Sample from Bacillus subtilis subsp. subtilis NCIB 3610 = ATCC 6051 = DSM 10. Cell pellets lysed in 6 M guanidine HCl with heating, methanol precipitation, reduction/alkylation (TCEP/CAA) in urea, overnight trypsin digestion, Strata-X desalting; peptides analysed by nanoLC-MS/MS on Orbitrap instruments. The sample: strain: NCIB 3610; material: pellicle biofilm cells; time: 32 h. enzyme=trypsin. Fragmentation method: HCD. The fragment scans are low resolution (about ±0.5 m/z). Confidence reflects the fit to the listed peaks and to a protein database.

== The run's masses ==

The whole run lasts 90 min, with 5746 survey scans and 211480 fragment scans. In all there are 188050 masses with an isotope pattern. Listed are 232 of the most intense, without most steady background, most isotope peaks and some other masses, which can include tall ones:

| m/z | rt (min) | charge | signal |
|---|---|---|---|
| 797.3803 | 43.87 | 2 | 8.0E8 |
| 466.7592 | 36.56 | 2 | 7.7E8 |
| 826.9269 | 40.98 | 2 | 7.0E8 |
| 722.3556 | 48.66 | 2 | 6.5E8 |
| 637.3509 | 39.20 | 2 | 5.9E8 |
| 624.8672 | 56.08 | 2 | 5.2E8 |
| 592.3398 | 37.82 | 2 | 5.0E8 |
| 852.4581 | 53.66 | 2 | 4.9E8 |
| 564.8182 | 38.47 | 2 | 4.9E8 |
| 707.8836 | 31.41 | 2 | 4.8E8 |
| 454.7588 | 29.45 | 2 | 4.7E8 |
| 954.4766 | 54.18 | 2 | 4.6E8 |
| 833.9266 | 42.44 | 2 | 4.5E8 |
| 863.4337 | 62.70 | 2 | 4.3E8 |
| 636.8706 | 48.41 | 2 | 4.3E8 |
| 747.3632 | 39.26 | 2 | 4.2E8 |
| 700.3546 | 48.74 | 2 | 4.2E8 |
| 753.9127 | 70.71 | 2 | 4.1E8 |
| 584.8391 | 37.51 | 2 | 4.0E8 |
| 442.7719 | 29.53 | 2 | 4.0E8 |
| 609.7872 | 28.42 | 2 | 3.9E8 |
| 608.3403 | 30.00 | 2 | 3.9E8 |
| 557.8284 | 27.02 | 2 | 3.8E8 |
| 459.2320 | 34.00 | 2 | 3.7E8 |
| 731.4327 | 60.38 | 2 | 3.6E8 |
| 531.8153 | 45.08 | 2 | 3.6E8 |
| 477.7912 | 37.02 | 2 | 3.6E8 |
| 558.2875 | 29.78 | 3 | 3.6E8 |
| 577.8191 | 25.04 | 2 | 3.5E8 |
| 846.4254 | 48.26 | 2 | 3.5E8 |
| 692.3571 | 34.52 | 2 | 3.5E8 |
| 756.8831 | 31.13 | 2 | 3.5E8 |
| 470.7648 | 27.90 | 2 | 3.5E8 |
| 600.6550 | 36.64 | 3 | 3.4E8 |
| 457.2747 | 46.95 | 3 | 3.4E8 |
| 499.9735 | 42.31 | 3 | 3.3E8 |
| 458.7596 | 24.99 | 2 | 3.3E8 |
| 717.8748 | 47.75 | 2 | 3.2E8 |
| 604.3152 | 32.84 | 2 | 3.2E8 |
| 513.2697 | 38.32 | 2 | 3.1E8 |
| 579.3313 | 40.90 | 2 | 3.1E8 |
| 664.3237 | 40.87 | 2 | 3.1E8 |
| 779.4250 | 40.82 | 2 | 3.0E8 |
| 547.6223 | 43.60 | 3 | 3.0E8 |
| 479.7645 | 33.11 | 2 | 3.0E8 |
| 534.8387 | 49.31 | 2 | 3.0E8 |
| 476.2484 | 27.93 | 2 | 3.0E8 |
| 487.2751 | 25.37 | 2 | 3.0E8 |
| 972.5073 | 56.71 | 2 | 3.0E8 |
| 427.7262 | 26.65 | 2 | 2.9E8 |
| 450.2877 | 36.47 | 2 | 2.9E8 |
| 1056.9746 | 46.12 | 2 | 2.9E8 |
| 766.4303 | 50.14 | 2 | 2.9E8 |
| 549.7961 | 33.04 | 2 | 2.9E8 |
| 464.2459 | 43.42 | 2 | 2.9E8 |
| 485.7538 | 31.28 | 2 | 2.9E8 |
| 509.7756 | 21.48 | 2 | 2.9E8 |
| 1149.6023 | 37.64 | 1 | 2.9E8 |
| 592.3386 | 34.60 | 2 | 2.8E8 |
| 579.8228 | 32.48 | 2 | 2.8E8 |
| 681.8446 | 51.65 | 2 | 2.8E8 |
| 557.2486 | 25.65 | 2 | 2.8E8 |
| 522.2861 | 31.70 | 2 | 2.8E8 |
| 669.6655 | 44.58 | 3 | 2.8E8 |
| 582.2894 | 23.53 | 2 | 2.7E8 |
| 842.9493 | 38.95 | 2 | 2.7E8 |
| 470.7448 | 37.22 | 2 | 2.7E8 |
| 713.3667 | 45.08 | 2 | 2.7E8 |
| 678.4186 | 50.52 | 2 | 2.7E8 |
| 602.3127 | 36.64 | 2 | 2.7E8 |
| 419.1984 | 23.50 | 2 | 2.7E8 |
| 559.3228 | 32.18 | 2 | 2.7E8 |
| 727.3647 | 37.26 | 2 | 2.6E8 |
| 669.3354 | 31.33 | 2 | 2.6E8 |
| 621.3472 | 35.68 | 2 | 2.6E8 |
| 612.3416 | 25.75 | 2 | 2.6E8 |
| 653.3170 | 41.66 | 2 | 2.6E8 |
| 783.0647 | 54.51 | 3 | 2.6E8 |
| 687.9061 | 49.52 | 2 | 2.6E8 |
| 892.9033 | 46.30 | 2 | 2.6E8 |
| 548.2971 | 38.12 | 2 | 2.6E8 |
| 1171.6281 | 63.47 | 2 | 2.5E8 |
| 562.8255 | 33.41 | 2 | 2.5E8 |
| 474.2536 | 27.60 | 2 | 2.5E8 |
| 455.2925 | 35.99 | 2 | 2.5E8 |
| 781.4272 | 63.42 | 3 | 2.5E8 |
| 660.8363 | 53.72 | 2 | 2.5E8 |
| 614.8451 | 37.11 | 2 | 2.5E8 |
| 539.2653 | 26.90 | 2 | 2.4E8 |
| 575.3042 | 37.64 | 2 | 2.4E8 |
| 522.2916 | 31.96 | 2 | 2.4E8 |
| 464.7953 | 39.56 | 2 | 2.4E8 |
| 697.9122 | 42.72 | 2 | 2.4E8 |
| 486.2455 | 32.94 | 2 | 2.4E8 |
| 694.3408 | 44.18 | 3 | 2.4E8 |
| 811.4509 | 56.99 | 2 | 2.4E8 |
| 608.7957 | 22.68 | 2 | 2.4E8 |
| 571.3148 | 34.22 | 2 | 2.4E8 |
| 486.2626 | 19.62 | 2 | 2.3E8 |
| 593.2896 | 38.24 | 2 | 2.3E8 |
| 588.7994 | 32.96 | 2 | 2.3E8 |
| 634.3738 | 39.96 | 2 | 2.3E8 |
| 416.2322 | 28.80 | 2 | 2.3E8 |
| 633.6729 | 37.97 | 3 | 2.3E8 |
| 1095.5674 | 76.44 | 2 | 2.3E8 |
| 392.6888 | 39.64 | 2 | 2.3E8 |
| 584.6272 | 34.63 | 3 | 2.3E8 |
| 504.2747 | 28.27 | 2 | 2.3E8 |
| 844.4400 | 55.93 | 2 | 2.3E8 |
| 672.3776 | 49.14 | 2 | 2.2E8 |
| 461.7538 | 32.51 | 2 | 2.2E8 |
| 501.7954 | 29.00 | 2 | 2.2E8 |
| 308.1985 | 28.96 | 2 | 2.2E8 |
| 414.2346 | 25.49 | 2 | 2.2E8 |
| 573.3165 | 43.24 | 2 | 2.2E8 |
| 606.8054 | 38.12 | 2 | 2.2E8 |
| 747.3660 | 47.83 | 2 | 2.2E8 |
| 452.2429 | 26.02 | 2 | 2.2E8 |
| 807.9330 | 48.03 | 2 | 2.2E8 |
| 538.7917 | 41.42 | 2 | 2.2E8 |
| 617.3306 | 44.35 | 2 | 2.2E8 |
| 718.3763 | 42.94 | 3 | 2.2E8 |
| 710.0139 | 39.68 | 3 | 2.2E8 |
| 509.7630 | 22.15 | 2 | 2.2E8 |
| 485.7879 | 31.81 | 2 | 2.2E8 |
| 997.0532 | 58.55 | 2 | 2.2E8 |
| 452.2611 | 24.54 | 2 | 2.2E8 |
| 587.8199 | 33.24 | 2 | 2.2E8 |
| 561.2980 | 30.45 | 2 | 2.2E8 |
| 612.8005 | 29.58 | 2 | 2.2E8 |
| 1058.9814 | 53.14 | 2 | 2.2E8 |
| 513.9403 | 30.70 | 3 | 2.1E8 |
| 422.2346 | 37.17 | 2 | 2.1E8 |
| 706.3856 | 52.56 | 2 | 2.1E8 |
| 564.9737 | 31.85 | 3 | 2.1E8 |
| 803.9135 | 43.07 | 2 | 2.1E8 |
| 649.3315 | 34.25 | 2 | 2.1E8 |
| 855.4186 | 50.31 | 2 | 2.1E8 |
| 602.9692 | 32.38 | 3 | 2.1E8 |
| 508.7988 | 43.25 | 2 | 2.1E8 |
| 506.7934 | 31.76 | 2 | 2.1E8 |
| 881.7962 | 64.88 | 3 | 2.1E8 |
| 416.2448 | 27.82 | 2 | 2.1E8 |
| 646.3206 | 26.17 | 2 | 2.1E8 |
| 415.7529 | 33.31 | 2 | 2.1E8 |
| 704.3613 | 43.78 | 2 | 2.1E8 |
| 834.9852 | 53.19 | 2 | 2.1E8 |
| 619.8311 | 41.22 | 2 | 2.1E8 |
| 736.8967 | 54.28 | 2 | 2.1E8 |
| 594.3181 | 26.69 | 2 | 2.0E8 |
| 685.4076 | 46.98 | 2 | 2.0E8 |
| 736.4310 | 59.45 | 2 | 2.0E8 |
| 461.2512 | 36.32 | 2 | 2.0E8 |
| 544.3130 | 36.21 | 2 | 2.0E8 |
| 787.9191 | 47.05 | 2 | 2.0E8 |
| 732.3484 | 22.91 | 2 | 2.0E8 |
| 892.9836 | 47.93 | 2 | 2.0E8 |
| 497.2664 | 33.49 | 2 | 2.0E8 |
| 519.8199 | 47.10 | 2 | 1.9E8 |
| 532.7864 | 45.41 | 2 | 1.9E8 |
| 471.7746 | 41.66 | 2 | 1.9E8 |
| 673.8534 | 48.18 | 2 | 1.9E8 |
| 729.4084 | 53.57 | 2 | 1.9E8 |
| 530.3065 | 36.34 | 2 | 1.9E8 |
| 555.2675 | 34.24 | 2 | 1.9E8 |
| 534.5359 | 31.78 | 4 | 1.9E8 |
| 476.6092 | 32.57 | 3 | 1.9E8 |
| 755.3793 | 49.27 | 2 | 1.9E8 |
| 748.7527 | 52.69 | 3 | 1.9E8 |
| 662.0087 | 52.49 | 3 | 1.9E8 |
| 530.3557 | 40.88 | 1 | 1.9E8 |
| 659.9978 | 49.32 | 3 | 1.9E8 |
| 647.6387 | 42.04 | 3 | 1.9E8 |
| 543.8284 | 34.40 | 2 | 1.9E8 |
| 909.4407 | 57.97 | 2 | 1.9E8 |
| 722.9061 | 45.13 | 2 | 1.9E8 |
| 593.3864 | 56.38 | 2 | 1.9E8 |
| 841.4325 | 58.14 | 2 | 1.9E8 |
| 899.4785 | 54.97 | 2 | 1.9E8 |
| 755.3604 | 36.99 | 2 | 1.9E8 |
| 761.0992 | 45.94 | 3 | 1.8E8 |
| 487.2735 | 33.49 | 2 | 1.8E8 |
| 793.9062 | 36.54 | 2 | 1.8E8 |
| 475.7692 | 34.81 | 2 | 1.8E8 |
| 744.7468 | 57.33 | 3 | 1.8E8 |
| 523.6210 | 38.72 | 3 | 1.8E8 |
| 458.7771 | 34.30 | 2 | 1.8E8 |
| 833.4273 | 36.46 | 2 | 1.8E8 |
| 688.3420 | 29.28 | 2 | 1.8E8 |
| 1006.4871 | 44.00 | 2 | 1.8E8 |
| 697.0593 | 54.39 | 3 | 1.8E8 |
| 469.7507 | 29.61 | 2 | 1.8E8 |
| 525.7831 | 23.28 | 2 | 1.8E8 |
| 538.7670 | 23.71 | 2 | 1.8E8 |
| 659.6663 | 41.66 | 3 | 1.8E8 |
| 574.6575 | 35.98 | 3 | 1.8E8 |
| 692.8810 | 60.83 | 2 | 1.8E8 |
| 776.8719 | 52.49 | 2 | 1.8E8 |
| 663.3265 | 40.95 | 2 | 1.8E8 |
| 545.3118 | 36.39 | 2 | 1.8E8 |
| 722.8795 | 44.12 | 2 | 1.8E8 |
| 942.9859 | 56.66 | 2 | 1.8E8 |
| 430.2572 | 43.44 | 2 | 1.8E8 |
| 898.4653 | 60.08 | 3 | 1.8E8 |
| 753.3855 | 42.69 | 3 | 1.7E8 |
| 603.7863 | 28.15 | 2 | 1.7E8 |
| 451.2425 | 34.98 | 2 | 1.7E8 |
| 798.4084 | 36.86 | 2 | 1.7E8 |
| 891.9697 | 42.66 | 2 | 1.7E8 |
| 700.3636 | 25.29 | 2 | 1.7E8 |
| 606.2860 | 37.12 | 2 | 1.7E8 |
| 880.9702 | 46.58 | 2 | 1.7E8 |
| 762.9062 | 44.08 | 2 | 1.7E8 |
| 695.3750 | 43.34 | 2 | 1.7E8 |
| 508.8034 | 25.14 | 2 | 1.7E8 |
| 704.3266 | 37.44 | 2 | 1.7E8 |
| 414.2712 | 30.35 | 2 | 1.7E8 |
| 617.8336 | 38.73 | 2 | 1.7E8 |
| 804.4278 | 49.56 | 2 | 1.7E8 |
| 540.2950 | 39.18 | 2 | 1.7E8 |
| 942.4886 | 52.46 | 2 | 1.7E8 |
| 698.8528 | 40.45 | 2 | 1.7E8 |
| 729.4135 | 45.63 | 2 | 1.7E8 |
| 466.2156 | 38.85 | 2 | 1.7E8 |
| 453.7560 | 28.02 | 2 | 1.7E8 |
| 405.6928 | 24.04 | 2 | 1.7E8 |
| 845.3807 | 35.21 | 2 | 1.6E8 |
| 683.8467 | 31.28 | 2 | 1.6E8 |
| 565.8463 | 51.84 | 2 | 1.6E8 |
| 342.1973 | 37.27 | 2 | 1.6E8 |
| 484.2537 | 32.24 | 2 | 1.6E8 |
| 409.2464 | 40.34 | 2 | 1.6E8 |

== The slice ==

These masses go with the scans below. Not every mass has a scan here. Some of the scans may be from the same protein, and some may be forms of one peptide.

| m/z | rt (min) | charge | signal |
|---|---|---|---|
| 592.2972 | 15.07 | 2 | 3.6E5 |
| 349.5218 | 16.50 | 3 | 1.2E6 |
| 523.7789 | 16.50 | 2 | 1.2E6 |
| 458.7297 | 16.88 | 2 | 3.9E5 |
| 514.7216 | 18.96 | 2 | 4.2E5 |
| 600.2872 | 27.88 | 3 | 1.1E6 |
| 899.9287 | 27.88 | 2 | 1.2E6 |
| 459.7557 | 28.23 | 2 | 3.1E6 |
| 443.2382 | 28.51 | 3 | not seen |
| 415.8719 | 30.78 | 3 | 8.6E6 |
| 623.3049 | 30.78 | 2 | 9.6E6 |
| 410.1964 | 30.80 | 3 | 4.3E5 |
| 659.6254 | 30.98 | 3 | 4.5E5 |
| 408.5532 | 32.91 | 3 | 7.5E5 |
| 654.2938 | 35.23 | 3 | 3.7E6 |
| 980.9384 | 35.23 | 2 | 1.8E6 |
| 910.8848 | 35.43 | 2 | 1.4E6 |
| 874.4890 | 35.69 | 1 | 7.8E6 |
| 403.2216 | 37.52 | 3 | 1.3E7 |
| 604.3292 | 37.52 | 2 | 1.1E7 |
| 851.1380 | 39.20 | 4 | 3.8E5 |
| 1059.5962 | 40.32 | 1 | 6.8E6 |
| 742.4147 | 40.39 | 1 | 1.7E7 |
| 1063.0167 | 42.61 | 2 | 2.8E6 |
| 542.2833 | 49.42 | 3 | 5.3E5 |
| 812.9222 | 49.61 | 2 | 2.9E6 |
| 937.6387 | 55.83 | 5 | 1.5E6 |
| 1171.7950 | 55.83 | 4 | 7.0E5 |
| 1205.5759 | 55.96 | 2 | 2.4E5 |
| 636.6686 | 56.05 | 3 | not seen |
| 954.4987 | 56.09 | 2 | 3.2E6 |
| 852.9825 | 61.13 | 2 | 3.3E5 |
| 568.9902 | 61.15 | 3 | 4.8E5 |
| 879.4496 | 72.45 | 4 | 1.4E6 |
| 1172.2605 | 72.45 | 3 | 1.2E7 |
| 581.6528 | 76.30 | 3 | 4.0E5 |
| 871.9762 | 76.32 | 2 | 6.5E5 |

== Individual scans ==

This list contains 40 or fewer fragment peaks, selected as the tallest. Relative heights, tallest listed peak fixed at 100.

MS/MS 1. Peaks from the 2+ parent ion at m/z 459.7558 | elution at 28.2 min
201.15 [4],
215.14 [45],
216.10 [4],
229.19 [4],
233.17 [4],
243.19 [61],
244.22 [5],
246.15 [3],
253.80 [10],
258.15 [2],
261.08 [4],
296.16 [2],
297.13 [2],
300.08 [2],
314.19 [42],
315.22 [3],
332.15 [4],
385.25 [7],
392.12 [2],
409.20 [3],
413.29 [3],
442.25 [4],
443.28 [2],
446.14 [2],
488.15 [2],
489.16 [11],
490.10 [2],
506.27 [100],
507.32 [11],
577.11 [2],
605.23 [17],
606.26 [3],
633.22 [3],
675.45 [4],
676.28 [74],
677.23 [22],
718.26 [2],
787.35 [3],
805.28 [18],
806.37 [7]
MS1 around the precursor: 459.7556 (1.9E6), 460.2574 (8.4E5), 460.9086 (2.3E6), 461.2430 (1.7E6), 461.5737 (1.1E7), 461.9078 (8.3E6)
Possible peptides:
1. LEAVPYAR, 99%
Peak annotations: 246.15 is y_2 +AR; 409.20 is y_3 +Y; 506.27 is y_4 +P; 253.80 is y_4^2+; 605.23 is y_5 +V; 676.28 is y_6 +A; 805.28 is y_7 +E; 243.19 is b_2 +LE; 314.19 is b_3 +A; 413.29 is b_4 +V; 229.19 is y_2-NH3; 392.12 is y_3-NH3; 489.16 is y_4-NH3; 787.35 is y_7-H2O; 296.16 is b_3-H2O; 215.14 is a_2; 385.25 is a_4; 490.10 is y_4-NH3 iso1; 507.32 is y_4 iso1; 606.26 is y_5 iso1; 677.23 is y_6 iso1; 806.37 is y_7 iso1

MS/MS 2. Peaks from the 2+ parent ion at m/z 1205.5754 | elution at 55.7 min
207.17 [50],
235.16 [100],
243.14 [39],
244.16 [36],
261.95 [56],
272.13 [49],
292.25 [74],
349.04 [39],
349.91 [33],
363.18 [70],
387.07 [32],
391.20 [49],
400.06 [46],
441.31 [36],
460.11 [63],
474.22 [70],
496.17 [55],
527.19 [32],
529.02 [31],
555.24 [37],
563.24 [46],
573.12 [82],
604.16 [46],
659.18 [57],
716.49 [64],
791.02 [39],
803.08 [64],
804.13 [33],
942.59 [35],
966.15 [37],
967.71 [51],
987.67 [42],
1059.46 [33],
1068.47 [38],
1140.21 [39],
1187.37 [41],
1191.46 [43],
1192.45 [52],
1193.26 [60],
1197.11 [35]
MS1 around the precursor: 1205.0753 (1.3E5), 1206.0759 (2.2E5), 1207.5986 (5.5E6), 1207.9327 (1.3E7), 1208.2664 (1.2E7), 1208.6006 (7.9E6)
Possible peptides: unidentified

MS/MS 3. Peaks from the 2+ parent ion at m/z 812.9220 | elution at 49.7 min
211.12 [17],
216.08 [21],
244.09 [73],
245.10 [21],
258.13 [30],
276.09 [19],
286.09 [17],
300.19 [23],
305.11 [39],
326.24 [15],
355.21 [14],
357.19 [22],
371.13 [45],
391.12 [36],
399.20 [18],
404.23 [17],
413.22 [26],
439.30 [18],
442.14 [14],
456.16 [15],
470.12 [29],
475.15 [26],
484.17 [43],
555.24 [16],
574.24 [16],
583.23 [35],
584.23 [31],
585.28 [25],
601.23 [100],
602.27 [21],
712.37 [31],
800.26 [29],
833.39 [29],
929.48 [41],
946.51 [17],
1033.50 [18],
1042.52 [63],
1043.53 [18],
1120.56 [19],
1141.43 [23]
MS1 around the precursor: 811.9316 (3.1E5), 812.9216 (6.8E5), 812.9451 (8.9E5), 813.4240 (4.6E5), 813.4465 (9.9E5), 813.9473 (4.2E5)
Possible peptides:
1. GWFNSSLSTAVAVTGK, 99%
Peak annotations: 305.11 is y_3 +TGK; 404.23 is y_4 +V; 475.15 is y_5 +A; 833.39 is y_9; 946.51 is y_10 +L; 1033.50 is y_11 +S; 1120.56 is y_12 +S; 244.09 is b_2 +GW; 391.12 is b_3 +F; 929.48 is y_10-NH3; 216.08 is a_2; 574.24 is y_6 or b_5-H2O

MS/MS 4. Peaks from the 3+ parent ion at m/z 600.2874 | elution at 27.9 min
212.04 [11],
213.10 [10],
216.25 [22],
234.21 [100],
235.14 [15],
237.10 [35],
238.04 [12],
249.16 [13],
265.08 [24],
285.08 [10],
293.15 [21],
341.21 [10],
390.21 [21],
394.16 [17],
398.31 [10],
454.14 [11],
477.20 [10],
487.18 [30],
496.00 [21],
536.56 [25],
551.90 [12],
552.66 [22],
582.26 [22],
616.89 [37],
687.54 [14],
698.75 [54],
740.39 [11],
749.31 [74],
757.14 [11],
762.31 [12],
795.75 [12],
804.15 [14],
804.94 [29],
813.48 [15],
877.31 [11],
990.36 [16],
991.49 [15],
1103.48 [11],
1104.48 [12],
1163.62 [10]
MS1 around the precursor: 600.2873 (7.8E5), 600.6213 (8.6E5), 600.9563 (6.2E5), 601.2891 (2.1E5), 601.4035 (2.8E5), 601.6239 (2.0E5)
Possible peptides:
1. SSQTYEILDREQDSK, 99%
Peak annotations: 234.21 is y_2 +SK; 477.20 is y_4 +QD; 762.31 is y_6 +RE; 877.31 is y_7 +D; 990.36 is y_8 +L; 496.00 is y_8^2+; 1103.48 is y_9 +I; 552.66 is y_9^2+; 616.89 is y_10^2+ +E; 698.75 is y_11^2+ +Y; 749.31 is y_12^2+ +T; 285.08 is b_3-H2O

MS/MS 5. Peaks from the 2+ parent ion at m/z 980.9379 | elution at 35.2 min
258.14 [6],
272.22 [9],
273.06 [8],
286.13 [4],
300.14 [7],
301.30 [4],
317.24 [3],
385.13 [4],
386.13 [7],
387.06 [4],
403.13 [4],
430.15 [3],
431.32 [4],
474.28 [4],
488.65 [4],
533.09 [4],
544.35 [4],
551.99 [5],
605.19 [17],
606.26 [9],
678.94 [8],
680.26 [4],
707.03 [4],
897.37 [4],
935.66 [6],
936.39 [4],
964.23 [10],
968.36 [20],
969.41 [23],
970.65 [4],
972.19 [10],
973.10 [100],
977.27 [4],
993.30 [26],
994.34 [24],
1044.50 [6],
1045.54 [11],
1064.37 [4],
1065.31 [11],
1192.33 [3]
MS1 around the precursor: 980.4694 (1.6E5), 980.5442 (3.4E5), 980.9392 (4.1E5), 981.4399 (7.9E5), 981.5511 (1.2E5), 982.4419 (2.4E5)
Possible peptides:
1. RC(cam)LNYGNDAYEMALDR, 99%
Peak annotations: 403.13 is y_3 +LDR; 474.28 is y_4 +A; 605.19 is y_5 +M; 897.37 is y_7 +YE; 968.36 is y_8 +A; 317.24 is b_2 +RC(cam); 430.15 is b_3 +L; 544.35 is b_4 +N; 993.30 is b_8; 1064.37 is b_9 +A; 272.22 is y_2-H2O; 385.13 is y_3-H2O; 386.13 is y_3-NH3; 1065.31 is y_9-H2O; 300.14 is b_2-NH3; 972.19 is prec-H2O^2+

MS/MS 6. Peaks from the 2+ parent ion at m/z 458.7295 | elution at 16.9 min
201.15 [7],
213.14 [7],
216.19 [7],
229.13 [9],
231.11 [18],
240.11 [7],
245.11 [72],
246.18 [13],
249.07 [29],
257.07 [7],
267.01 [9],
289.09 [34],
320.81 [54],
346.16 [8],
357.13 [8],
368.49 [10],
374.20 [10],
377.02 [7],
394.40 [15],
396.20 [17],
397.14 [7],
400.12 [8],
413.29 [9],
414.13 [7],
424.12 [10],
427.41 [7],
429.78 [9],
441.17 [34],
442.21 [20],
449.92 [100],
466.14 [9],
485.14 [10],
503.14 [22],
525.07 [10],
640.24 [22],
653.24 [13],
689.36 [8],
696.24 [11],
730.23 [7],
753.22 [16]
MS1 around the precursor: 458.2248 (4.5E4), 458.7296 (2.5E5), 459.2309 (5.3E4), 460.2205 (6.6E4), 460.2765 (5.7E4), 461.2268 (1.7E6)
Possible peptides:
1. EFHEQVK, 99%
Peak annotations: 374.20 is y_3 +QVK; 503.14 is y_4 +E; 640.24 is y_5 +H; 320.81 is y_5^2+; 394.40 is y_6^2+ +F; 229.13 is y_2-NH3; 357.13 is y_3-NH3; 485.14 is y_4-H2O; 396.20 is b_3-H2O; 525.07 is b_4-H2O; 653.24 is b_5-H2O; 753.22 is b_6-NH3; 249.07 is a_2; 449.92 is prec-H2O^2+

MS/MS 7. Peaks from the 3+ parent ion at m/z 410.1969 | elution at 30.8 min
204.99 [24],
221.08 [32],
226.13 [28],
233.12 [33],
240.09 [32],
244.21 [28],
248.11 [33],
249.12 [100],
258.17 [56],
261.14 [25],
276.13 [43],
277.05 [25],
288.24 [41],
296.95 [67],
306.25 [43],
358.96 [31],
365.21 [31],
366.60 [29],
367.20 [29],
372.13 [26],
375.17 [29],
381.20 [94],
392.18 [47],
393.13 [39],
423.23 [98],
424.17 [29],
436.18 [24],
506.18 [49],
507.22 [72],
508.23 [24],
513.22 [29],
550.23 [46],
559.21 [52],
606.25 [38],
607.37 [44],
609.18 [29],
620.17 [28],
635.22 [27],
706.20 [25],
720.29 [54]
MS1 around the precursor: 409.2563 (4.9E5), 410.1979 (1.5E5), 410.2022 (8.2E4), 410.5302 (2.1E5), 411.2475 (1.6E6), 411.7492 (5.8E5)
Possible peptides:
1. (pyro)-QHGSNIWFEK, 99%
Peak annotations: 276.13 is y_2 +EK; 423.23 is y_3 +F; 609.18 is y_4 +W; 559.21 is y_9^2+; 249.12 is b_2 +(pyro)-QH; 306.25 is b_3 +G; 507.22 is b_5 +SN; 620.17 is b_6 +I; 375.17 is b_4-H2O; 221.08 is a_2; 424.17 is y_3 iso1; 508.23 is b_5 iso1

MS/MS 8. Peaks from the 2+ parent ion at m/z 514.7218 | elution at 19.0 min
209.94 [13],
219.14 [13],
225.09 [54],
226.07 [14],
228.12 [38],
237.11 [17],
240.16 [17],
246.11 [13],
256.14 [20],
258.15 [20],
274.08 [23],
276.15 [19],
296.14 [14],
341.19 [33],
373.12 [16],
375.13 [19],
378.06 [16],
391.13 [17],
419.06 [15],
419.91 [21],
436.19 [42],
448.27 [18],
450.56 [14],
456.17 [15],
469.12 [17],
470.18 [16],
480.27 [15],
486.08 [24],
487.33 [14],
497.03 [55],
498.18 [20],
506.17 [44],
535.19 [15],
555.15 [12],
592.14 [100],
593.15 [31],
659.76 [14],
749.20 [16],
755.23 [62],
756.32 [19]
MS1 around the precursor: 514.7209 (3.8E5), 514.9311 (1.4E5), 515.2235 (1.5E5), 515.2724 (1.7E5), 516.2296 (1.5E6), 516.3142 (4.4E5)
Possible peptides:
1. DGTYGVC(cam)EK, 99%
Peak annotations: 276.15 is y_2 +EK; 436.19 is y_3 +C(cam); 535.19 is y_4 +V; 592.14 is y_5 +G; 755.23 is y_6 +Y; 274.08 is b_3 +DGT; 258.15 is y_2-H2O; 256.14 is b_3-H2O; 246.11 is a_3; 419.06 is b_4-H2O or y_3-NH3; 756.32 is y_6 iso1

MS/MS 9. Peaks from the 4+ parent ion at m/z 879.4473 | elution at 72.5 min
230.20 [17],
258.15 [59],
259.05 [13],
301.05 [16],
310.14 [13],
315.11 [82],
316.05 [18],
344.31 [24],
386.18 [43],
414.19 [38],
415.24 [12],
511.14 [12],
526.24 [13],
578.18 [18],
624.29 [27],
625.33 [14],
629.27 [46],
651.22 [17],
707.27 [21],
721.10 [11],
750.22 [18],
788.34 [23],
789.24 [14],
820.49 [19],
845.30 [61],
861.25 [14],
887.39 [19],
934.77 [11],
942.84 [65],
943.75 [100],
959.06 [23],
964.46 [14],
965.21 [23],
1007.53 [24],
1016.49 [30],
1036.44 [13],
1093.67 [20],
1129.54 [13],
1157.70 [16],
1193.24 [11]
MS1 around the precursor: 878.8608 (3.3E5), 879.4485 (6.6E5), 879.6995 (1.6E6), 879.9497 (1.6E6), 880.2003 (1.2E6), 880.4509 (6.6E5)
Possible peptides:
1. AWGVPIPVFYAENGEPVITDETIEHVSELFR, 99%
Peak annotations: 651.22 is y_5; 887.39 is y_7 +HV; 1016.49 is y_8 +E; 1129.54 is y_9 +I; 788.34 is y_13^2+; 942.84 is y_16^2+ +PVI; 629.27 is y_16^3+; 1007.53 is y_17^2+ +E; 1036.44 is y_18^2+ +G; 1157.70 is y_20^2+ +EN; 1193.24 is y_21^2+ +A; 964.46 is y_25^3+; 258.15 is b_2 +AW; 315.11 is b_3 +G; 414.19 is b_4 +V; 511.14 is b_5 +P; 624.29 is b_6 +I; 820.49 is b_8 +PV; 386.18 is a_4; 415.24 is b_4 iso1; 625.33 is b_6 iso1

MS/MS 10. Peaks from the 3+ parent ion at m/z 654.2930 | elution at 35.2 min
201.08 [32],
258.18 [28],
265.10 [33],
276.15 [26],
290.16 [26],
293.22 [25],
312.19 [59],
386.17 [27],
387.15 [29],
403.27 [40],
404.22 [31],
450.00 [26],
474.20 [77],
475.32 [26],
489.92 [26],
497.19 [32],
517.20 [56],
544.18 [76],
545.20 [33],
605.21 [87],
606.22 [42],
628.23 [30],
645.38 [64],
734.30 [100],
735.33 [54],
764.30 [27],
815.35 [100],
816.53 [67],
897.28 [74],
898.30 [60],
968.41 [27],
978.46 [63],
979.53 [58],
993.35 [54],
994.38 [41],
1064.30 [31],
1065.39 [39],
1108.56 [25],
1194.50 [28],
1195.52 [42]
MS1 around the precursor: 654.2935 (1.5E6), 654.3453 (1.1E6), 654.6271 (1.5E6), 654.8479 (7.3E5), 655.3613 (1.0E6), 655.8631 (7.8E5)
Same neutral mass as scan 5, at another charge and at about the same time. The peaks in common include that scan's b_4, b_8, b_9, y_3, y_4, y_5, y_7 and y_8.
Possible peptides:
1. RC(cam)LNYGNDAYEMALDR, 99%
Peak annotations: 290.16 is y_2 +DR; 403.27 is y_3 +L; 474.20 is y_4 +A; 605.21 is y_5 +M; 734.30 is y_6 +E; 897.28 is y_7 +Y; 968.41 is y_8 +A; 628.23 is y_11^2+ +GND; 544.18 is b_4; 764.30 is b_6 +YG; 993.35 is b_8 +ND; 497.19 is b_8^2+; 1064.30 is b_9 +A; 386.17 is y_3-NH3; 475.32 is y_4 iso1; 545.20 is b_4 iso1; 606.22 is y_5 iso1; 735.33 is y_6 iso1; 994.38 is b_8 iso1

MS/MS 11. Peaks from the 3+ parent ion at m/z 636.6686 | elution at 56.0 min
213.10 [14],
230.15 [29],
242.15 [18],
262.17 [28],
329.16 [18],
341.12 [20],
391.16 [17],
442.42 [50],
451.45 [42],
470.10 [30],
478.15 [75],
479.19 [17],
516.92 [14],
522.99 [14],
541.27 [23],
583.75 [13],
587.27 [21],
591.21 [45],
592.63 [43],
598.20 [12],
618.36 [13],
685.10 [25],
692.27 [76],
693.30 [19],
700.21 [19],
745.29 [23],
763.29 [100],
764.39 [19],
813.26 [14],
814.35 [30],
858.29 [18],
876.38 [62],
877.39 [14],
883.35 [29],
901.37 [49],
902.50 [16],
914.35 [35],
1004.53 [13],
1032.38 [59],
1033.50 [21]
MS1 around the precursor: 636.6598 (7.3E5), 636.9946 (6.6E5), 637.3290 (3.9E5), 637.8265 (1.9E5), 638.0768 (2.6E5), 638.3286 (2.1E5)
Possible peptides:
1. TQVLVPNELTQSFFER, 99%
Peak annotations: 451.45 is y_3 +FER; 598.20 is y_4 +F; 813.26 is y_6 +QS; 914.35 is y_7 +T; 230.15 is b_2 +TQ; 329.16 is b_3 +V; 442.42 is b_4 +L; 541.27 is b_5 +V; 213.10 is b_2-NH3

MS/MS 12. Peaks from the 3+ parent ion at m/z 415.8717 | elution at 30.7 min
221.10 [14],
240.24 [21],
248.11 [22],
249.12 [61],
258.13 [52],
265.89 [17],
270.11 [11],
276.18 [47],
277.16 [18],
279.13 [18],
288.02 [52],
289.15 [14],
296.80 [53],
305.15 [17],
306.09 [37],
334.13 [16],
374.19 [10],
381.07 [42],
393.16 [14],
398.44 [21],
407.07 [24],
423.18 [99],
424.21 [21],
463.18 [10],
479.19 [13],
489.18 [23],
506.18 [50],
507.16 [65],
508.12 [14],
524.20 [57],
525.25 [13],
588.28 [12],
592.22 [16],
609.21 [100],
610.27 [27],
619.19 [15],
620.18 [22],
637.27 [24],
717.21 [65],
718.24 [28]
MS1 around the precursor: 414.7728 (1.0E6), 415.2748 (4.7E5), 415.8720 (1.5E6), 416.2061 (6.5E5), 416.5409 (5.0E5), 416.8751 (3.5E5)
Against scan 7, this peptide measures about 17.02 Da heavier. The peaks in common include scan 7's y_2, y_3 and y_4. Shifted by that mass: scan 7's b_5 to 524.20, b_6 to 637.27.
Possible peptides:
1. QHGSNIWFEK, 99%
Peak annotations: 276.18 is y_2 +EK; 423.18 is y_3 +F; 609.21 is y_4 +W; 524.20 is b_5; 637.27 is b_6 +I; 592.22 is y_4-NH3; 248.11 is b_2-H2O; 249.12 is b_2-NH3; 306.09 is b_3-NH3; 393.16 is b_4-NH3; 305.15 is b_3-H2O or y_4^2+; 424.21 is y_3 iso1; 525.25 is b_5 iso1; 610.27 is y_4 iso1

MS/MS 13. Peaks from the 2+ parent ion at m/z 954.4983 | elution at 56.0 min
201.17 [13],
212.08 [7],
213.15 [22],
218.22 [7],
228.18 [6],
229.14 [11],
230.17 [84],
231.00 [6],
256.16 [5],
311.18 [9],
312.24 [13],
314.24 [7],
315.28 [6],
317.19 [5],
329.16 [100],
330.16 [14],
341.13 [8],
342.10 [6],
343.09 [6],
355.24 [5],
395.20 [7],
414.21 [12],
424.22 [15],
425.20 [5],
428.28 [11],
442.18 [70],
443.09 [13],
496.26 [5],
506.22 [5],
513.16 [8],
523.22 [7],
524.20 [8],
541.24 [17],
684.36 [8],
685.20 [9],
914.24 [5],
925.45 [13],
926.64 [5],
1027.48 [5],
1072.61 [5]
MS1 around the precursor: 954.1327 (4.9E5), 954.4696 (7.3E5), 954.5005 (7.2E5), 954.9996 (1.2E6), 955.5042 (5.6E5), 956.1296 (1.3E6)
Same neutral mass as scan 11, in a different charge state and at about the same time. Shared peaks include scan 11's b_2, b_3, b_4, b_5 and y_7.
Possible peptides:
1. TQVLVPNELTQSFFER, 90%
Peak annotations: 685.20 is y_5; 914.24 is y_7 +TQ; 1027.48 is y_8 +L; 684.36 is y_11^2+ +PNE; 230.17 is b_2 +TQ; 329.16 is b_3 +V; 442.18 is b_4 +L; 541.24 is b_5 +V; 212.08 is b_2-H2O; 213.15 is b_2-NH3; 311.18 is b_3-H2O; 312.24 is b_3-NH3; 424.22 is b_4-H2O; 523.22 is b_5-H2O; 524.20 is b_5-NH3; 414.21 is a_4; 513.16 is a_5; 443.09 is b_4 iso1

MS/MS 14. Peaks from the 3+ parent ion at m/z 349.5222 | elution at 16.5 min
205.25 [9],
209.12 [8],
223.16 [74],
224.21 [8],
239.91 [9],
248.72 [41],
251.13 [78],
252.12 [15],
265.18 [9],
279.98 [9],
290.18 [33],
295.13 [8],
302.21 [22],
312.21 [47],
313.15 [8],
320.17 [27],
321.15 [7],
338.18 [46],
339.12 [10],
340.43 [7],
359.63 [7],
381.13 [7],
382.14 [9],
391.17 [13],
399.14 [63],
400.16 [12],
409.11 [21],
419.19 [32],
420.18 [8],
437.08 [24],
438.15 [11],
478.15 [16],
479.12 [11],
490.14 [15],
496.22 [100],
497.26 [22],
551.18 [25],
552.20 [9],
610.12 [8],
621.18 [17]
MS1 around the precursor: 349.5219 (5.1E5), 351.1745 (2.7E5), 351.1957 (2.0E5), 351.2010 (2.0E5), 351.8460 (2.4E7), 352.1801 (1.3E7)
Possible peptides:
1. HISVNPSHR, 99%
Peak annotations: 312.21 is y_2 +HR; 399.14 is y_3 +S; 496.22 is y_4 +P; 248.72 is y_4^2+; 251.13 is b_2 +HI; 338.18 is b_3 +S; 551.18 is b_5 +VN; 295.13 is y_2-NH3; 381.13 is y_3-H2O; 382.14 is y_3-NH3; 320.17 is b_3-H2O; 223.16 is a_2; 437.08 is b_4 or b_8^2+; 400.16 is y_3 iso1; 497.26 is y_4 iso1; 552.20 is b_5 iso1

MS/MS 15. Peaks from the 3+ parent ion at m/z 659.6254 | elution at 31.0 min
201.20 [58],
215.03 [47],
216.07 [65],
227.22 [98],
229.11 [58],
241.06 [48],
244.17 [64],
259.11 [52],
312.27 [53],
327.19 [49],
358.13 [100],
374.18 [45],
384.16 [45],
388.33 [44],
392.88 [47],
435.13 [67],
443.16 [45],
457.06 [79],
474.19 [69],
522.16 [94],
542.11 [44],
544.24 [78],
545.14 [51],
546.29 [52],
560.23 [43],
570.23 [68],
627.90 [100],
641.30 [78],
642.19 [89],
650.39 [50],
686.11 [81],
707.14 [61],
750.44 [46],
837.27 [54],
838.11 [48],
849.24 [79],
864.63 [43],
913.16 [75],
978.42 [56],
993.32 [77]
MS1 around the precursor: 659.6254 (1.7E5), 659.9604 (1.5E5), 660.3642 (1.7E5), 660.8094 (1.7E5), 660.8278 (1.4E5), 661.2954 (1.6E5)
Compared with scan 5, this peptide measures about 15.99 Da heavier. The peaks in common include scan 5's b_4, b_8 and y_4. Shifted by that mass: that scan's y_7 to 913.16.
Possible peptides:
1. RC(cam)LNYGNDAYEM(ox)ALDR, 90%
Peak annotations: 474.19 is y_4; 750.44 is y_6 +EM(ox); 913.16 is y_7 +Y; 544.24 is b_4; 707.14 is b_5 +Y; 993.32 is b_8 +GND

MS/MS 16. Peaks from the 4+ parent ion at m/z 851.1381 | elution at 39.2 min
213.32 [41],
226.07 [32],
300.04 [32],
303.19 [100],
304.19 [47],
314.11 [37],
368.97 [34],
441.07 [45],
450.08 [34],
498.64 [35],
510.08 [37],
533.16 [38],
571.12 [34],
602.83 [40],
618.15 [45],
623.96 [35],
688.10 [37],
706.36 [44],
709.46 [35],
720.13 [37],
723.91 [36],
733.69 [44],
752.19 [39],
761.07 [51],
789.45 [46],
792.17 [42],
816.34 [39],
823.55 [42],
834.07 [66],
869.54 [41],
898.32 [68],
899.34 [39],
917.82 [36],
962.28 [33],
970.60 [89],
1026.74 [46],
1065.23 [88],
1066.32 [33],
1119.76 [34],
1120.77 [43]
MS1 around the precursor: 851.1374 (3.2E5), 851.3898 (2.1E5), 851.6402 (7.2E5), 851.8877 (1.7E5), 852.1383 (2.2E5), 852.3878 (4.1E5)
Possible peptides:
1. KETESMTEEVGELSNGVDNHMADHGTLVTDR, 90%
Peak annotations: 761.07 is y_7; 898.32 is y_8 +H; 869.54 is y_16^2+; 618.15 is y_17^3+ +N; 1026.74 is y_19^2+ +LS; 1119.76 is y_21^2+ +GE; 1065.23 is b_9; 533.16 is b_9^2+; 899.34 is y_8 iso1; 1066.32 is b_9 iso1

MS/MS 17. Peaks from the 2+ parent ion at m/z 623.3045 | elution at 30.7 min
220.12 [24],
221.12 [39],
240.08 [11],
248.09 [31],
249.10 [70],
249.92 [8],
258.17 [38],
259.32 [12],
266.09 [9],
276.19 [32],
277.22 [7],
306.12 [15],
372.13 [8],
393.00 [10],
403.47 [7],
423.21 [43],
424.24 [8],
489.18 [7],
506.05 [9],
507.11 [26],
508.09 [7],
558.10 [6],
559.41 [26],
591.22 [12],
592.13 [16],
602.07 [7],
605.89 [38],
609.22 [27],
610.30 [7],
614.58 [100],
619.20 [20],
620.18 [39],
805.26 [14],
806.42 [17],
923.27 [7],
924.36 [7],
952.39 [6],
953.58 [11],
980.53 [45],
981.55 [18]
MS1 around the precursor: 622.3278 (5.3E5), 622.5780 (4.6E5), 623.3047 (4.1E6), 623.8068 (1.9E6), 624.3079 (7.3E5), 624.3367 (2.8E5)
The same neutral mass as scan 12, in a different charge state and at about the same time. Shared peaks include scan 12's y_2, y_3 and y_4.
Possible peptides:
1. QHGSNIWFEK, 99%
Peak annotations: 276.19 is y_2 +EK; 423.21 is y_3 +F; 609.22 is y_4 +W; 923.27 is y_7 +SNI; 980.53 is y_8 +G; 559.41 is y_9^2+ +H; 266.09 is b_2 +QH; 258.17 is y_2-H2O; 591.22 is y_4-H2O; 248.09 is b_2-H2O; 249.10 is b_2-NH3; 306.12 is b_3-NH3; 393.00 is b_4-NH3; 506.05 is b_5-H2O; 507.11 is b_5-NH3; 619.20 is b_6-H2O; 805.26 is b_7-H2O; 806.42 is b_7-NH3; 952.39 is b_8-H2O; 953.58 is b_8-NH3; 614.58 is prec-H2O^2+; 424.24 is y_3 iso1; 508.09 is b_5-NH3 iso1; 610.30 is y_4 iso1; 981.55 is y_8 iso1

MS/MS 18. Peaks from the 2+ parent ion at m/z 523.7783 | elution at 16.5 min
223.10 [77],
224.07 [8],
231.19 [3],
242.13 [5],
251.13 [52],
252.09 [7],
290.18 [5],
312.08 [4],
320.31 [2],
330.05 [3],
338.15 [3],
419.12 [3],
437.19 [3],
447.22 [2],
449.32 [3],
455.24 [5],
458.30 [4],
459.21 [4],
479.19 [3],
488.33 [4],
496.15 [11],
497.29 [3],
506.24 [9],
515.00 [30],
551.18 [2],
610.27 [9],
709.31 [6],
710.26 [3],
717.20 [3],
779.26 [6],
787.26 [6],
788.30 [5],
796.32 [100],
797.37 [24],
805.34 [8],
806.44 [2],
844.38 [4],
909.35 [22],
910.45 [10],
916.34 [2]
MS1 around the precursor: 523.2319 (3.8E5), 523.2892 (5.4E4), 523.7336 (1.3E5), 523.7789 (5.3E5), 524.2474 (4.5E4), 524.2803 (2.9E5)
Same neutral mass as scan 14, in a different charge state and at about the same time. Shared peaks include scan 14's b_2, b_3, b_5, y_2 and y_4.
Possible peptides:
1. HISVNPSHR, 99%
Peak annotations: 312.08 is y_2 +HR; 496.15 is y_4 +PS; 610.27 is y_5 +N; 709.31 is y_6 +V; 796.32 is y_7 +S; 909.35 is y_8 +I; 455.24 is y_8^2+; 251.13 is b_2 +HI; 338.15 is b_3 +S; 437.19 is b_4 +V; 551.18 is b_5 +N; 479.19 is y_4-NH3; 779.26 is y_7-NH3; 419.12 is b_4-H2O; 717.20 is b_7-H2O; 223.10 is a_2; 844.38 is a_8; 515.00 is prec-H2O^2+; 497.29 is y_4 iso1; 710.26 is y_6 iso1; 797.37 is y_7 iso1; 910.45 is y_8 iso1

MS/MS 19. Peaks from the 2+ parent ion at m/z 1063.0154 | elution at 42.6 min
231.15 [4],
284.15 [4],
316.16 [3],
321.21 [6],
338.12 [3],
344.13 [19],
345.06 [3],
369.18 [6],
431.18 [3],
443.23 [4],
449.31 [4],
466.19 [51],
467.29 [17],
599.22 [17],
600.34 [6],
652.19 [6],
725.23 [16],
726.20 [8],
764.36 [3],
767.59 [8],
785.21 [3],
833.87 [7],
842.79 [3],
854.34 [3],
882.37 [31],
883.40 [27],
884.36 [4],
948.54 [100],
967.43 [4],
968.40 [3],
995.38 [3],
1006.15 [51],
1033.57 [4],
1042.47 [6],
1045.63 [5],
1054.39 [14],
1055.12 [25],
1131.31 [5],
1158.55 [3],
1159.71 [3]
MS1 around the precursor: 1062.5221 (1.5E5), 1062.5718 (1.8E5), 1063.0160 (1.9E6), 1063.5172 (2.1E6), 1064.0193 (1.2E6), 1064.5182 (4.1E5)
Possible peptides:
1. DDLVRPADLYLEGSDQYR, 99%
Peak annotations: 338.12 is y_2 +YR; 466.19 is y_3 +Q; 725.23 is y_6 +GSD; 854.34 is y_7 +E; 967.43 is y_8 +L; 231.15 is b_2 +DD; 344.13 is b_3 +L; 443.23 is b_4 +V; 599.22 is b_5 +R; 882.37 is b_8 +PAD; 995.38 is b_9 +L; 1158.55 is b_10 +Y; 316.16 is a_3; 467.29 is y_3 iso1; 600.34 is b_5 iso1; 726.20 is y_6 iso1; 968.40 is y_8 iso1

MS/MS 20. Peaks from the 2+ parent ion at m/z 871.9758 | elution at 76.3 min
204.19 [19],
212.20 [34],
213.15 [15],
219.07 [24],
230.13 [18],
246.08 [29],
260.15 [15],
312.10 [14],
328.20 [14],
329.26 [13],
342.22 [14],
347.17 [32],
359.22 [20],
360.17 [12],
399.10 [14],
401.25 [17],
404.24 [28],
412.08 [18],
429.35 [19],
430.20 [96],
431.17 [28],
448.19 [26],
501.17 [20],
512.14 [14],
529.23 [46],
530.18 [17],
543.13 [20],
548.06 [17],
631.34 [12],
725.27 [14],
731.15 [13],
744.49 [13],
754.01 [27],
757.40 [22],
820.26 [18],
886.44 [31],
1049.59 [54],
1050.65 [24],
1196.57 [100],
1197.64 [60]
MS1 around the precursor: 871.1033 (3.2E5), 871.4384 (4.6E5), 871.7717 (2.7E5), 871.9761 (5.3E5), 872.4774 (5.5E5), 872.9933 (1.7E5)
Possible peptides:
1. SMQTVFYETLLALVK, 99%
Peak annotations: 246.08 is y_2 +VK; 359.22 is y_3 +L; 430.20 is y_4 +A; 757.40 is y_7 +TLL; 886.44 is y_8 +E; 1049.59 is y_9 +Y; 1196.57 is y_10 +F; 219.07 is b_2 +SM; 347.17 is b_3 +Q; 448.19 is b_4 +T; 342.22 is y_3-NH3; 754.01 is y_13-H2O^2+; 529.23 is b_5-H2O; 431.17 is y_4 iso1; 1050.65 is y_9 iso1; 1197.64 is y_10 iso1

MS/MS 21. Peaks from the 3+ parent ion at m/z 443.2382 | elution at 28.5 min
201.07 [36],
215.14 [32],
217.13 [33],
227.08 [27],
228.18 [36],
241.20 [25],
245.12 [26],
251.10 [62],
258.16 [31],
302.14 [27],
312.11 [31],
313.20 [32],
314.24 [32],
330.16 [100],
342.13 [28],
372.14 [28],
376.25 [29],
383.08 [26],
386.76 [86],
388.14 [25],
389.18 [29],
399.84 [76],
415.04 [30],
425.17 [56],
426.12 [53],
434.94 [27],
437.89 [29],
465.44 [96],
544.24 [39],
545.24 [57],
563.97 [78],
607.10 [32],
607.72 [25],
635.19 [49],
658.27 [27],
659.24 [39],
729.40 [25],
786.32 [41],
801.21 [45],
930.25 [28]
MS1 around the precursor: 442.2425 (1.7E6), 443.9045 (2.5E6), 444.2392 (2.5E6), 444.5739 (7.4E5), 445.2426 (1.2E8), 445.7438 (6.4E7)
Possible peptides: no reliable match

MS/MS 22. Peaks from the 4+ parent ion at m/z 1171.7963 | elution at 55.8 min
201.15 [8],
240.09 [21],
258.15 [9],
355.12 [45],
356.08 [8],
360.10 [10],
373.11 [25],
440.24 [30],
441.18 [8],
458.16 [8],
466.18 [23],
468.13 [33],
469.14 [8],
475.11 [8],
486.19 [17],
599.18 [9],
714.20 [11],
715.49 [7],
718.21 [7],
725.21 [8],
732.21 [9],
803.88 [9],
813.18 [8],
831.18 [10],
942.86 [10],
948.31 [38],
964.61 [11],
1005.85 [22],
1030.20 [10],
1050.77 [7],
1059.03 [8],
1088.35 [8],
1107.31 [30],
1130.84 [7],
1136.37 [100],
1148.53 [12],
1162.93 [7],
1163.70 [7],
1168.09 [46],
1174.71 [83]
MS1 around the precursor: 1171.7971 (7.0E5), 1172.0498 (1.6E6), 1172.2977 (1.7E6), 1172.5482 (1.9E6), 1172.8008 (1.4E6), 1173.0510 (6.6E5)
Possible peptides:
1. EQDIMDVWFDSGSSHQAVLEERDDLVRPADLYLEGSDQYR, 90%
Peak annotations: 466.18 is y_3 +QYR; 725.21 is y_6 +GSD; 715.49 is y_12^2+; 948.31 is y_16^2+; 1030.20 is y_26^3+; 1059.03 is y_27^3+ +S; 258.15 is b_2 +EQ; 373.11 is b_3 +D; 486.19 is b_4 +I; 732.21 is b_6 +MD; 831.18 is b_7 +V; 240.09 is b_2-H2O; 355.12 is b_3-H2O; 468.13 is b_4-H2O; 599.18 is b_5-H2O; 714.20 is b_6-H2O; 458.16 is a_4

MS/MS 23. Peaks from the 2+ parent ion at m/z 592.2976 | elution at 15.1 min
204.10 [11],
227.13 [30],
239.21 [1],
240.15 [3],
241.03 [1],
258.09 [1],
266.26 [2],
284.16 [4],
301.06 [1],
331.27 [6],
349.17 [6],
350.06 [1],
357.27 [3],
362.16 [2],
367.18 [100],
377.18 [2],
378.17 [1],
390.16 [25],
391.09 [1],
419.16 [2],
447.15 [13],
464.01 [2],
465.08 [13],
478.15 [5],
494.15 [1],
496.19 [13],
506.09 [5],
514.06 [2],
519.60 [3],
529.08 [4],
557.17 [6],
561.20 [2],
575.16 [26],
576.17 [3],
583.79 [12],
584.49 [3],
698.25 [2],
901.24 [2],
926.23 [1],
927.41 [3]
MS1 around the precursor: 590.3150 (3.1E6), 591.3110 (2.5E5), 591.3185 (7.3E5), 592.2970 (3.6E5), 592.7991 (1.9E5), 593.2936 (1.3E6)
Possible peptides:
1. EQTQHLYHK, 90%
Peak annotations: 284.16 is y_2 +HK; 447.15 is y_3 +Y; 349.17 is y_5^2+ +HL; 240.15 is b_2-H2O; 331.27 is a_3

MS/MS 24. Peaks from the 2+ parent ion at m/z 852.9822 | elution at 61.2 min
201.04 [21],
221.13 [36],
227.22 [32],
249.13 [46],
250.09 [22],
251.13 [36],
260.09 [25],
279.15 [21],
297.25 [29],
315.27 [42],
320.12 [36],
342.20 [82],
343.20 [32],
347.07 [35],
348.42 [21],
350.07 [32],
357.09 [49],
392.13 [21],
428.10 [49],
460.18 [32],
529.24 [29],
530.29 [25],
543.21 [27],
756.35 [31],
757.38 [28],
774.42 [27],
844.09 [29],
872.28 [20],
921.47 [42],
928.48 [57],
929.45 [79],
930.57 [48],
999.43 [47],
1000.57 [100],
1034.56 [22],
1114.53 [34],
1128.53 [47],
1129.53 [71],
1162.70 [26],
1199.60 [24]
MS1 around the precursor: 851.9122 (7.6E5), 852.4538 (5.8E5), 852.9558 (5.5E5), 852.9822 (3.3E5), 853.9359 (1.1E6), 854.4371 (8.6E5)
Possible peptides:
1. GKELDQLFNSILSLK, 99%
Peak annotations: 260.09 is y_2 +LK; 347.07 is y_3 +S; 460.18 is y_4 +L; 774.42 is y_7 +NSI; 921.47 is y_8 +F; 1034.56 is y_9 +L; 1162.70 is y_10 +Q; 428.10 is b_4; 543.21 is b_5 +D; 844.09 is prec-H2O^2+

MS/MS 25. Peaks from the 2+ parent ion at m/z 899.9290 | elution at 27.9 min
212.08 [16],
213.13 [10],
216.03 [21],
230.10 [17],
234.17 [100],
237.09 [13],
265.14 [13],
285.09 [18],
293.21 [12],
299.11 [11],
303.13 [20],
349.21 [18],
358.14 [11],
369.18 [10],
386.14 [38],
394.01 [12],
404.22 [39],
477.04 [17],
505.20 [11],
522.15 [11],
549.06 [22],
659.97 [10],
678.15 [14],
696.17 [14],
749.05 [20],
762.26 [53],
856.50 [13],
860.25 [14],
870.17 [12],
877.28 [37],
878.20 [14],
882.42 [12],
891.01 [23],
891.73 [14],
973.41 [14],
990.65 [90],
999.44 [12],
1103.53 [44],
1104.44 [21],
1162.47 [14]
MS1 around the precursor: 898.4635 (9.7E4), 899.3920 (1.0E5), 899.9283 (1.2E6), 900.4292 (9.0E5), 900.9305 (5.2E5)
The same neutral mass as scan 4, at another charge and at about the same time. Shared peaks include scan 4's y_2, y_4, y_6, y_7, y_8, y_9 and y_12^2+.
Possible peptides:
1. SSQTYEILDREQDSK, 99%
Peak annotations: 234.17 is y_2 +SK; 349.21 is y_3 +D; 477.04 is y_4 +Q; 762.26 is y_6 +RE; 877.28 is y_7 +D; 990.65 is y_8 +L; 1103.53 is y_9 +I; 749.05 is y_12^2+ +TYE; 856.50 is y_14^2+ +SQ; 303.13 is b_3 +SSQ; 404.22 is b_4 +T; 696.17 is b_6 +YE; 216.03 is y_2-H2O; 973.41 is y_8-NH3; 285.09 is b_3-H2O; 386.14 is b_4-H2O; 549.06 is b_5-H2O; 678.15 is b_6-H2O; 891.01 is prec-H2O^2+; 891.73 is prec-NH3^2+; 878.20 is y_7 iso1; 1104.44 is y_9 iso1

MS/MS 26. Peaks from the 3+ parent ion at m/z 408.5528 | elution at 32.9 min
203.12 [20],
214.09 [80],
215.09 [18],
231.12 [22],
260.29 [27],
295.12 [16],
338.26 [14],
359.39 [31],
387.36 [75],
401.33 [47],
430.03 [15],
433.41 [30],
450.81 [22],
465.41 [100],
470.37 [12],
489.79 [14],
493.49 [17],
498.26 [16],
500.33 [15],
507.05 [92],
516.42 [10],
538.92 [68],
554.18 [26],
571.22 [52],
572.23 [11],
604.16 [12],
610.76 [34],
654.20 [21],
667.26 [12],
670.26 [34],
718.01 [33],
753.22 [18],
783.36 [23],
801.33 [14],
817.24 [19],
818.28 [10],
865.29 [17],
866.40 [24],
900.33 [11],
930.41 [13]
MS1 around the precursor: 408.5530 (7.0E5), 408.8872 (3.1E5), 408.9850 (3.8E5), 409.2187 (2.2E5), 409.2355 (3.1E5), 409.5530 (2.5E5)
Possible peptides:
1. FM(ox)ALRDDVLK, 99%
Peak annotations: 260.29 is y_2 +LK; 359.39 is y_3 +V; 430.03 is y_7^2+; 465.41 is y_8^2+ +A; 538.92 is y_9^2+ +M(ox); 295.12 is b_2 +FM(ox); 865.29 is b_7; 433.41 is b_7^2+; 338.26 is a_3

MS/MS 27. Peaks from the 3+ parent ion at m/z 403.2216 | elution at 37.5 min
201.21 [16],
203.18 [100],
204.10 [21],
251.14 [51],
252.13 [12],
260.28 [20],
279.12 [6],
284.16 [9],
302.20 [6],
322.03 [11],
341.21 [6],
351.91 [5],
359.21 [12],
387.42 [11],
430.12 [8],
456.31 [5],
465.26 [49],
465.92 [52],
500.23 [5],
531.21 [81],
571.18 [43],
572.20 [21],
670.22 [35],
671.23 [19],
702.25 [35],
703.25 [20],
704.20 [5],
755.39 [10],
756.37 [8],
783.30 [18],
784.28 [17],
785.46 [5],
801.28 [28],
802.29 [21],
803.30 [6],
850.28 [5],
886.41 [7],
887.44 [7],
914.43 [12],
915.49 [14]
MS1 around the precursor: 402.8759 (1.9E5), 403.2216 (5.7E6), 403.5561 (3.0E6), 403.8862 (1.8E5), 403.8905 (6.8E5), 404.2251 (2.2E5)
Compared with scan 26, the neutral mass is about 15.99 Da lighter. The peaks in common include that scan's y_2, y_3, y_7^2+ and y_8^2+. Moved by the same mass: scan 26's b_2 to 279.12.
Possible peptides:
1. FMALRDDVLK, 99%
Peak annotations: 260.28 is y_2 +LK; 359.21 is y_3 +V; 430.12 is y_7^2+; 465.26 is y_8^2+ +A; 279.12 is b_2 +FM; 341.21 is y_3-H2O; 251.14 is a_2; 322.03 is a_3; 531.21 is b_9^2+ or y_9^2+

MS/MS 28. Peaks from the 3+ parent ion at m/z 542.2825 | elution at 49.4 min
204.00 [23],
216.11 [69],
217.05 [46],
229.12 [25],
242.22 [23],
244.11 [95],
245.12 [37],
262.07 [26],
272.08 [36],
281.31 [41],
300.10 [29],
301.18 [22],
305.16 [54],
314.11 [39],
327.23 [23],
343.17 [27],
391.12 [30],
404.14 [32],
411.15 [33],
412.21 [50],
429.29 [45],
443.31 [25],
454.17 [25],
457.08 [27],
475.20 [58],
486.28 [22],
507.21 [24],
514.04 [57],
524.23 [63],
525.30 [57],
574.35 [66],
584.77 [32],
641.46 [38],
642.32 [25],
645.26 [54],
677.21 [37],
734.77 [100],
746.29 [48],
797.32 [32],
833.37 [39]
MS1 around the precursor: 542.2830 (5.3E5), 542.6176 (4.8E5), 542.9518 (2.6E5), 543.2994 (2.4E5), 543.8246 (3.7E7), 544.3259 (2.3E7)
The same neutral mass as scan 3, at another charge and at about the same time. Shared peaks include that scan's b_2, b_3, y_3, y_4, y_5 and y_9.
Possible peptides:
1. GWFNSSLSTAVAVTGK, 99%
Peak annotations: 204.00 is y_2 +GK; 305.16 is y_3 +T; 404.14 is y_4 +V; 475.20 is y_5 +A; 574.35 is y_6 +V; 645.26 is y_7 +A; 746.29 is y_8 +T; 833.37 is y_9 +S; 244.11 is b_2 +GW; 391.12 is b_3 +F; 457.08 is y_5-H2O; 216.11 is a_2

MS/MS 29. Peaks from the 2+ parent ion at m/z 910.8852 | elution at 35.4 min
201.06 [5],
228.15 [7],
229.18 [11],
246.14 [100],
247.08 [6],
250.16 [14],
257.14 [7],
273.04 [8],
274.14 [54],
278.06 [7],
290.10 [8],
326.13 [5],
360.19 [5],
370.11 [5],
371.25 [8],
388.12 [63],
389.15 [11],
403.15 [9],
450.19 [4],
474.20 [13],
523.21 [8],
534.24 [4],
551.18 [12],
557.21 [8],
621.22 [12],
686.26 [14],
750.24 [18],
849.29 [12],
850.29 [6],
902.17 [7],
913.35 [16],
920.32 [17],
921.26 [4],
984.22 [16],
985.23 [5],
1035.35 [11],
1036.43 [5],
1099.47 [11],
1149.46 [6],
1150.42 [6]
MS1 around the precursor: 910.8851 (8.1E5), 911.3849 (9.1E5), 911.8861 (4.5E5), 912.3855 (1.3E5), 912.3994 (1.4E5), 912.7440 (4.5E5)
Against scan 15, this peptide measures about 156.10 Da lighter. Recurring here: that scan's y_4, y_6 and y_7. Moved by the same mass: that scan's b_4 to 388.12 (b_3 here), b_5 to 551.18 (b_4 here).
Possible peptides:
1. C(cam)LNYGNDAYEM(ox)ALDR, 99%
Peak annotations: 290.10 is y_2 +DR; 403.15 is y_3 +L; 474.20 is y_4 +A; 621.22 is y_5 +M(ox); 750.24 is y_6 +E; 913.35 is y_7 +Y; 984.22 is y_8 +A; 1099.47 is y_9 +D; 274.14 is b_2 +C(cam)L; 388.12 is b_3 +N; 551.18 is b_4 +Y; 273.04 is y_2-NH3; 257.14 is b_2-NH3; 370.11 is b_3-H2O; 534.24 is b_4-NH3; 246.14 is a_2; 360.19 is a_3; 523.21 is a_4; 389.15 is b_3 iso1; 985.23 is y_8 iso1

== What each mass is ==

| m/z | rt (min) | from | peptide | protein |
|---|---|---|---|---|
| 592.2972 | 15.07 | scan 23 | EQTQHLYHK | yocK |
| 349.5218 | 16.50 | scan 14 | HISVNPSHR | ribT |
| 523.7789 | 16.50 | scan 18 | HISVNPSHR | ribT |
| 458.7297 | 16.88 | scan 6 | EFHEQVK | yocK |
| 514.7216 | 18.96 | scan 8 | DGTYGVC(cam)EK | yocK |
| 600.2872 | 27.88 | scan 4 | SSQTYEILDREQDSK | yocK |
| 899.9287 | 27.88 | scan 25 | SSQTYEILDREQDSK | yocK |
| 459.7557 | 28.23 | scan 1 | LEAVPYAR | yocK |
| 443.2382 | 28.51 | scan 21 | no label | - |
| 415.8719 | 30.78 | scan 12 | QHGSNIWFEK | ileS |
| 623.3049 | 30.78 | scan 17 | QHGSNIWFEK | ileS |
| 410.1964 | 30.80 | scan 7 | (pyro)-QHGSNIWFEK | ileS |
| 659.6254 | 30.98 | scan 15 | RC(cam)LNYGNDAYEM(ox)ALDR | yerC |
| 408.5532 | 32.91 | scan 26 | FM(ox)ALRDDVLK | ileS |
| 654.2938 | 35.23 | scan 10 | RC(cam)LNYGNDAYEMALDR | yerC |
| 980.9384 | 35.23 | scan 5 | RC(cam)LNYGNDAYEMALDR | yerC |
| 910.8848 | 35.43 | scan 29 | C(cam)LNYGNDAYEM(ox)ALDR | yerC |
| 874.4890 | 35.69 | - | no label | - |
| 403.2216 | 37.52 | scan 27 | FMALRDDVLK | ileS |
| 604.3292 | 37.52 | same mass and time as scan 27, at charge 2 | FMALRDDVLK | ileS |
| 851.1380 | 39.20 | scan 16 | KETESMTEEVGELSNGVDNHMADHGTLVTDR | yocK |
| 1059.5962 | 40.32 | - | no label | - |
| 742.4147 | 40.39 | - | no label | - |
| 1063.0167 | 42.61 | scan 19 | DDLVRPADLYLEGSDQYR | ileS |
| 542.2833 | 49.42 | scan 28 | GWFNSSLSTAVAVTGK | ileS |
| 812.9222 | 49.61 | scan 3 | GWFNSSLSTAVAVTGK | ileS |
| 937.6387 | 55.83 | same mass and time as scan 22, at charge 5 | EQDIMDVWFDSGSSHQAVLEERDDLVRPADLYLEGSDQYR | ileS |
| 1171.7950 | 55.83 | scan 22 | EQDIMDVWFDSGSSHQAVLEERDDLVRPADLYLEGSDQYR | ileS |
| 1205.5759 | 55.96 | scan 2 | no label | - |
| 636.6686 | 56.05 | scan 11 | TQVLVPNELTQSFFER | ribT |
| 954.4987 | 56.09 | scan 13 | TQVLVPNELTQSFFER | ribT |
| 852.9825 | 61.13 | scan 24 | GKELDQLFNSILSLK | yerC |
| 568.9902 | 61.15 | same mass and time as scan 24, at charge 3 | GKELDQLFNSILSLK | yerC |
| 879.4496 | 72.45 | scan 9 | AWGVPIPVFYAENGEPVITDETIEHVSELFR | ileS |
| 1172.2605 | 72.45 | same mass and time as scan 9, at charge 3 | AWGVPIPVFYAENGEPVITDETIEHVSELFR | ileS |
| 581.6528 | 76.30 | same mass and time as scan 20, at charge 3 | SMQTVFYETLLALVK | ileS |
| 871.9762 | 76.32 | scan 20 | SMQTVFYETLLALVK | ileS |

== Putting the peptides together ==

- Scans 1, 4, 6, 8, 16, 23 and 25: 6 peptides of General stress protein 16O (yocK, P80872). These scans cover residues 6-14, 27-57, 83-91, 101-108, 131-137 and 149-163 of its 163 residues.
- Scans 3, 7, 9, 12, 17, 19, 20, 22, 26, 27 and 28: 7 peptides of Isoleucine--tRNA ligase (ileS, Q45477). These scans cover residues 457-497, 520-575, 739-753 and 802-811 of its 921 residues.
- Scans 5, 10, 15, 24 and 29: 3 peptides of Uncharacterized protein YerC (yerC, Q7BVT7). These scans cover residues 8-22 and 78-93 of its 104 residues.
- Scans 11, 13, 14 and 18: 2 peptides of Protein RibT (ribT, P17622). These scans cover residues 70-78 and 96-111 of its 124 residues.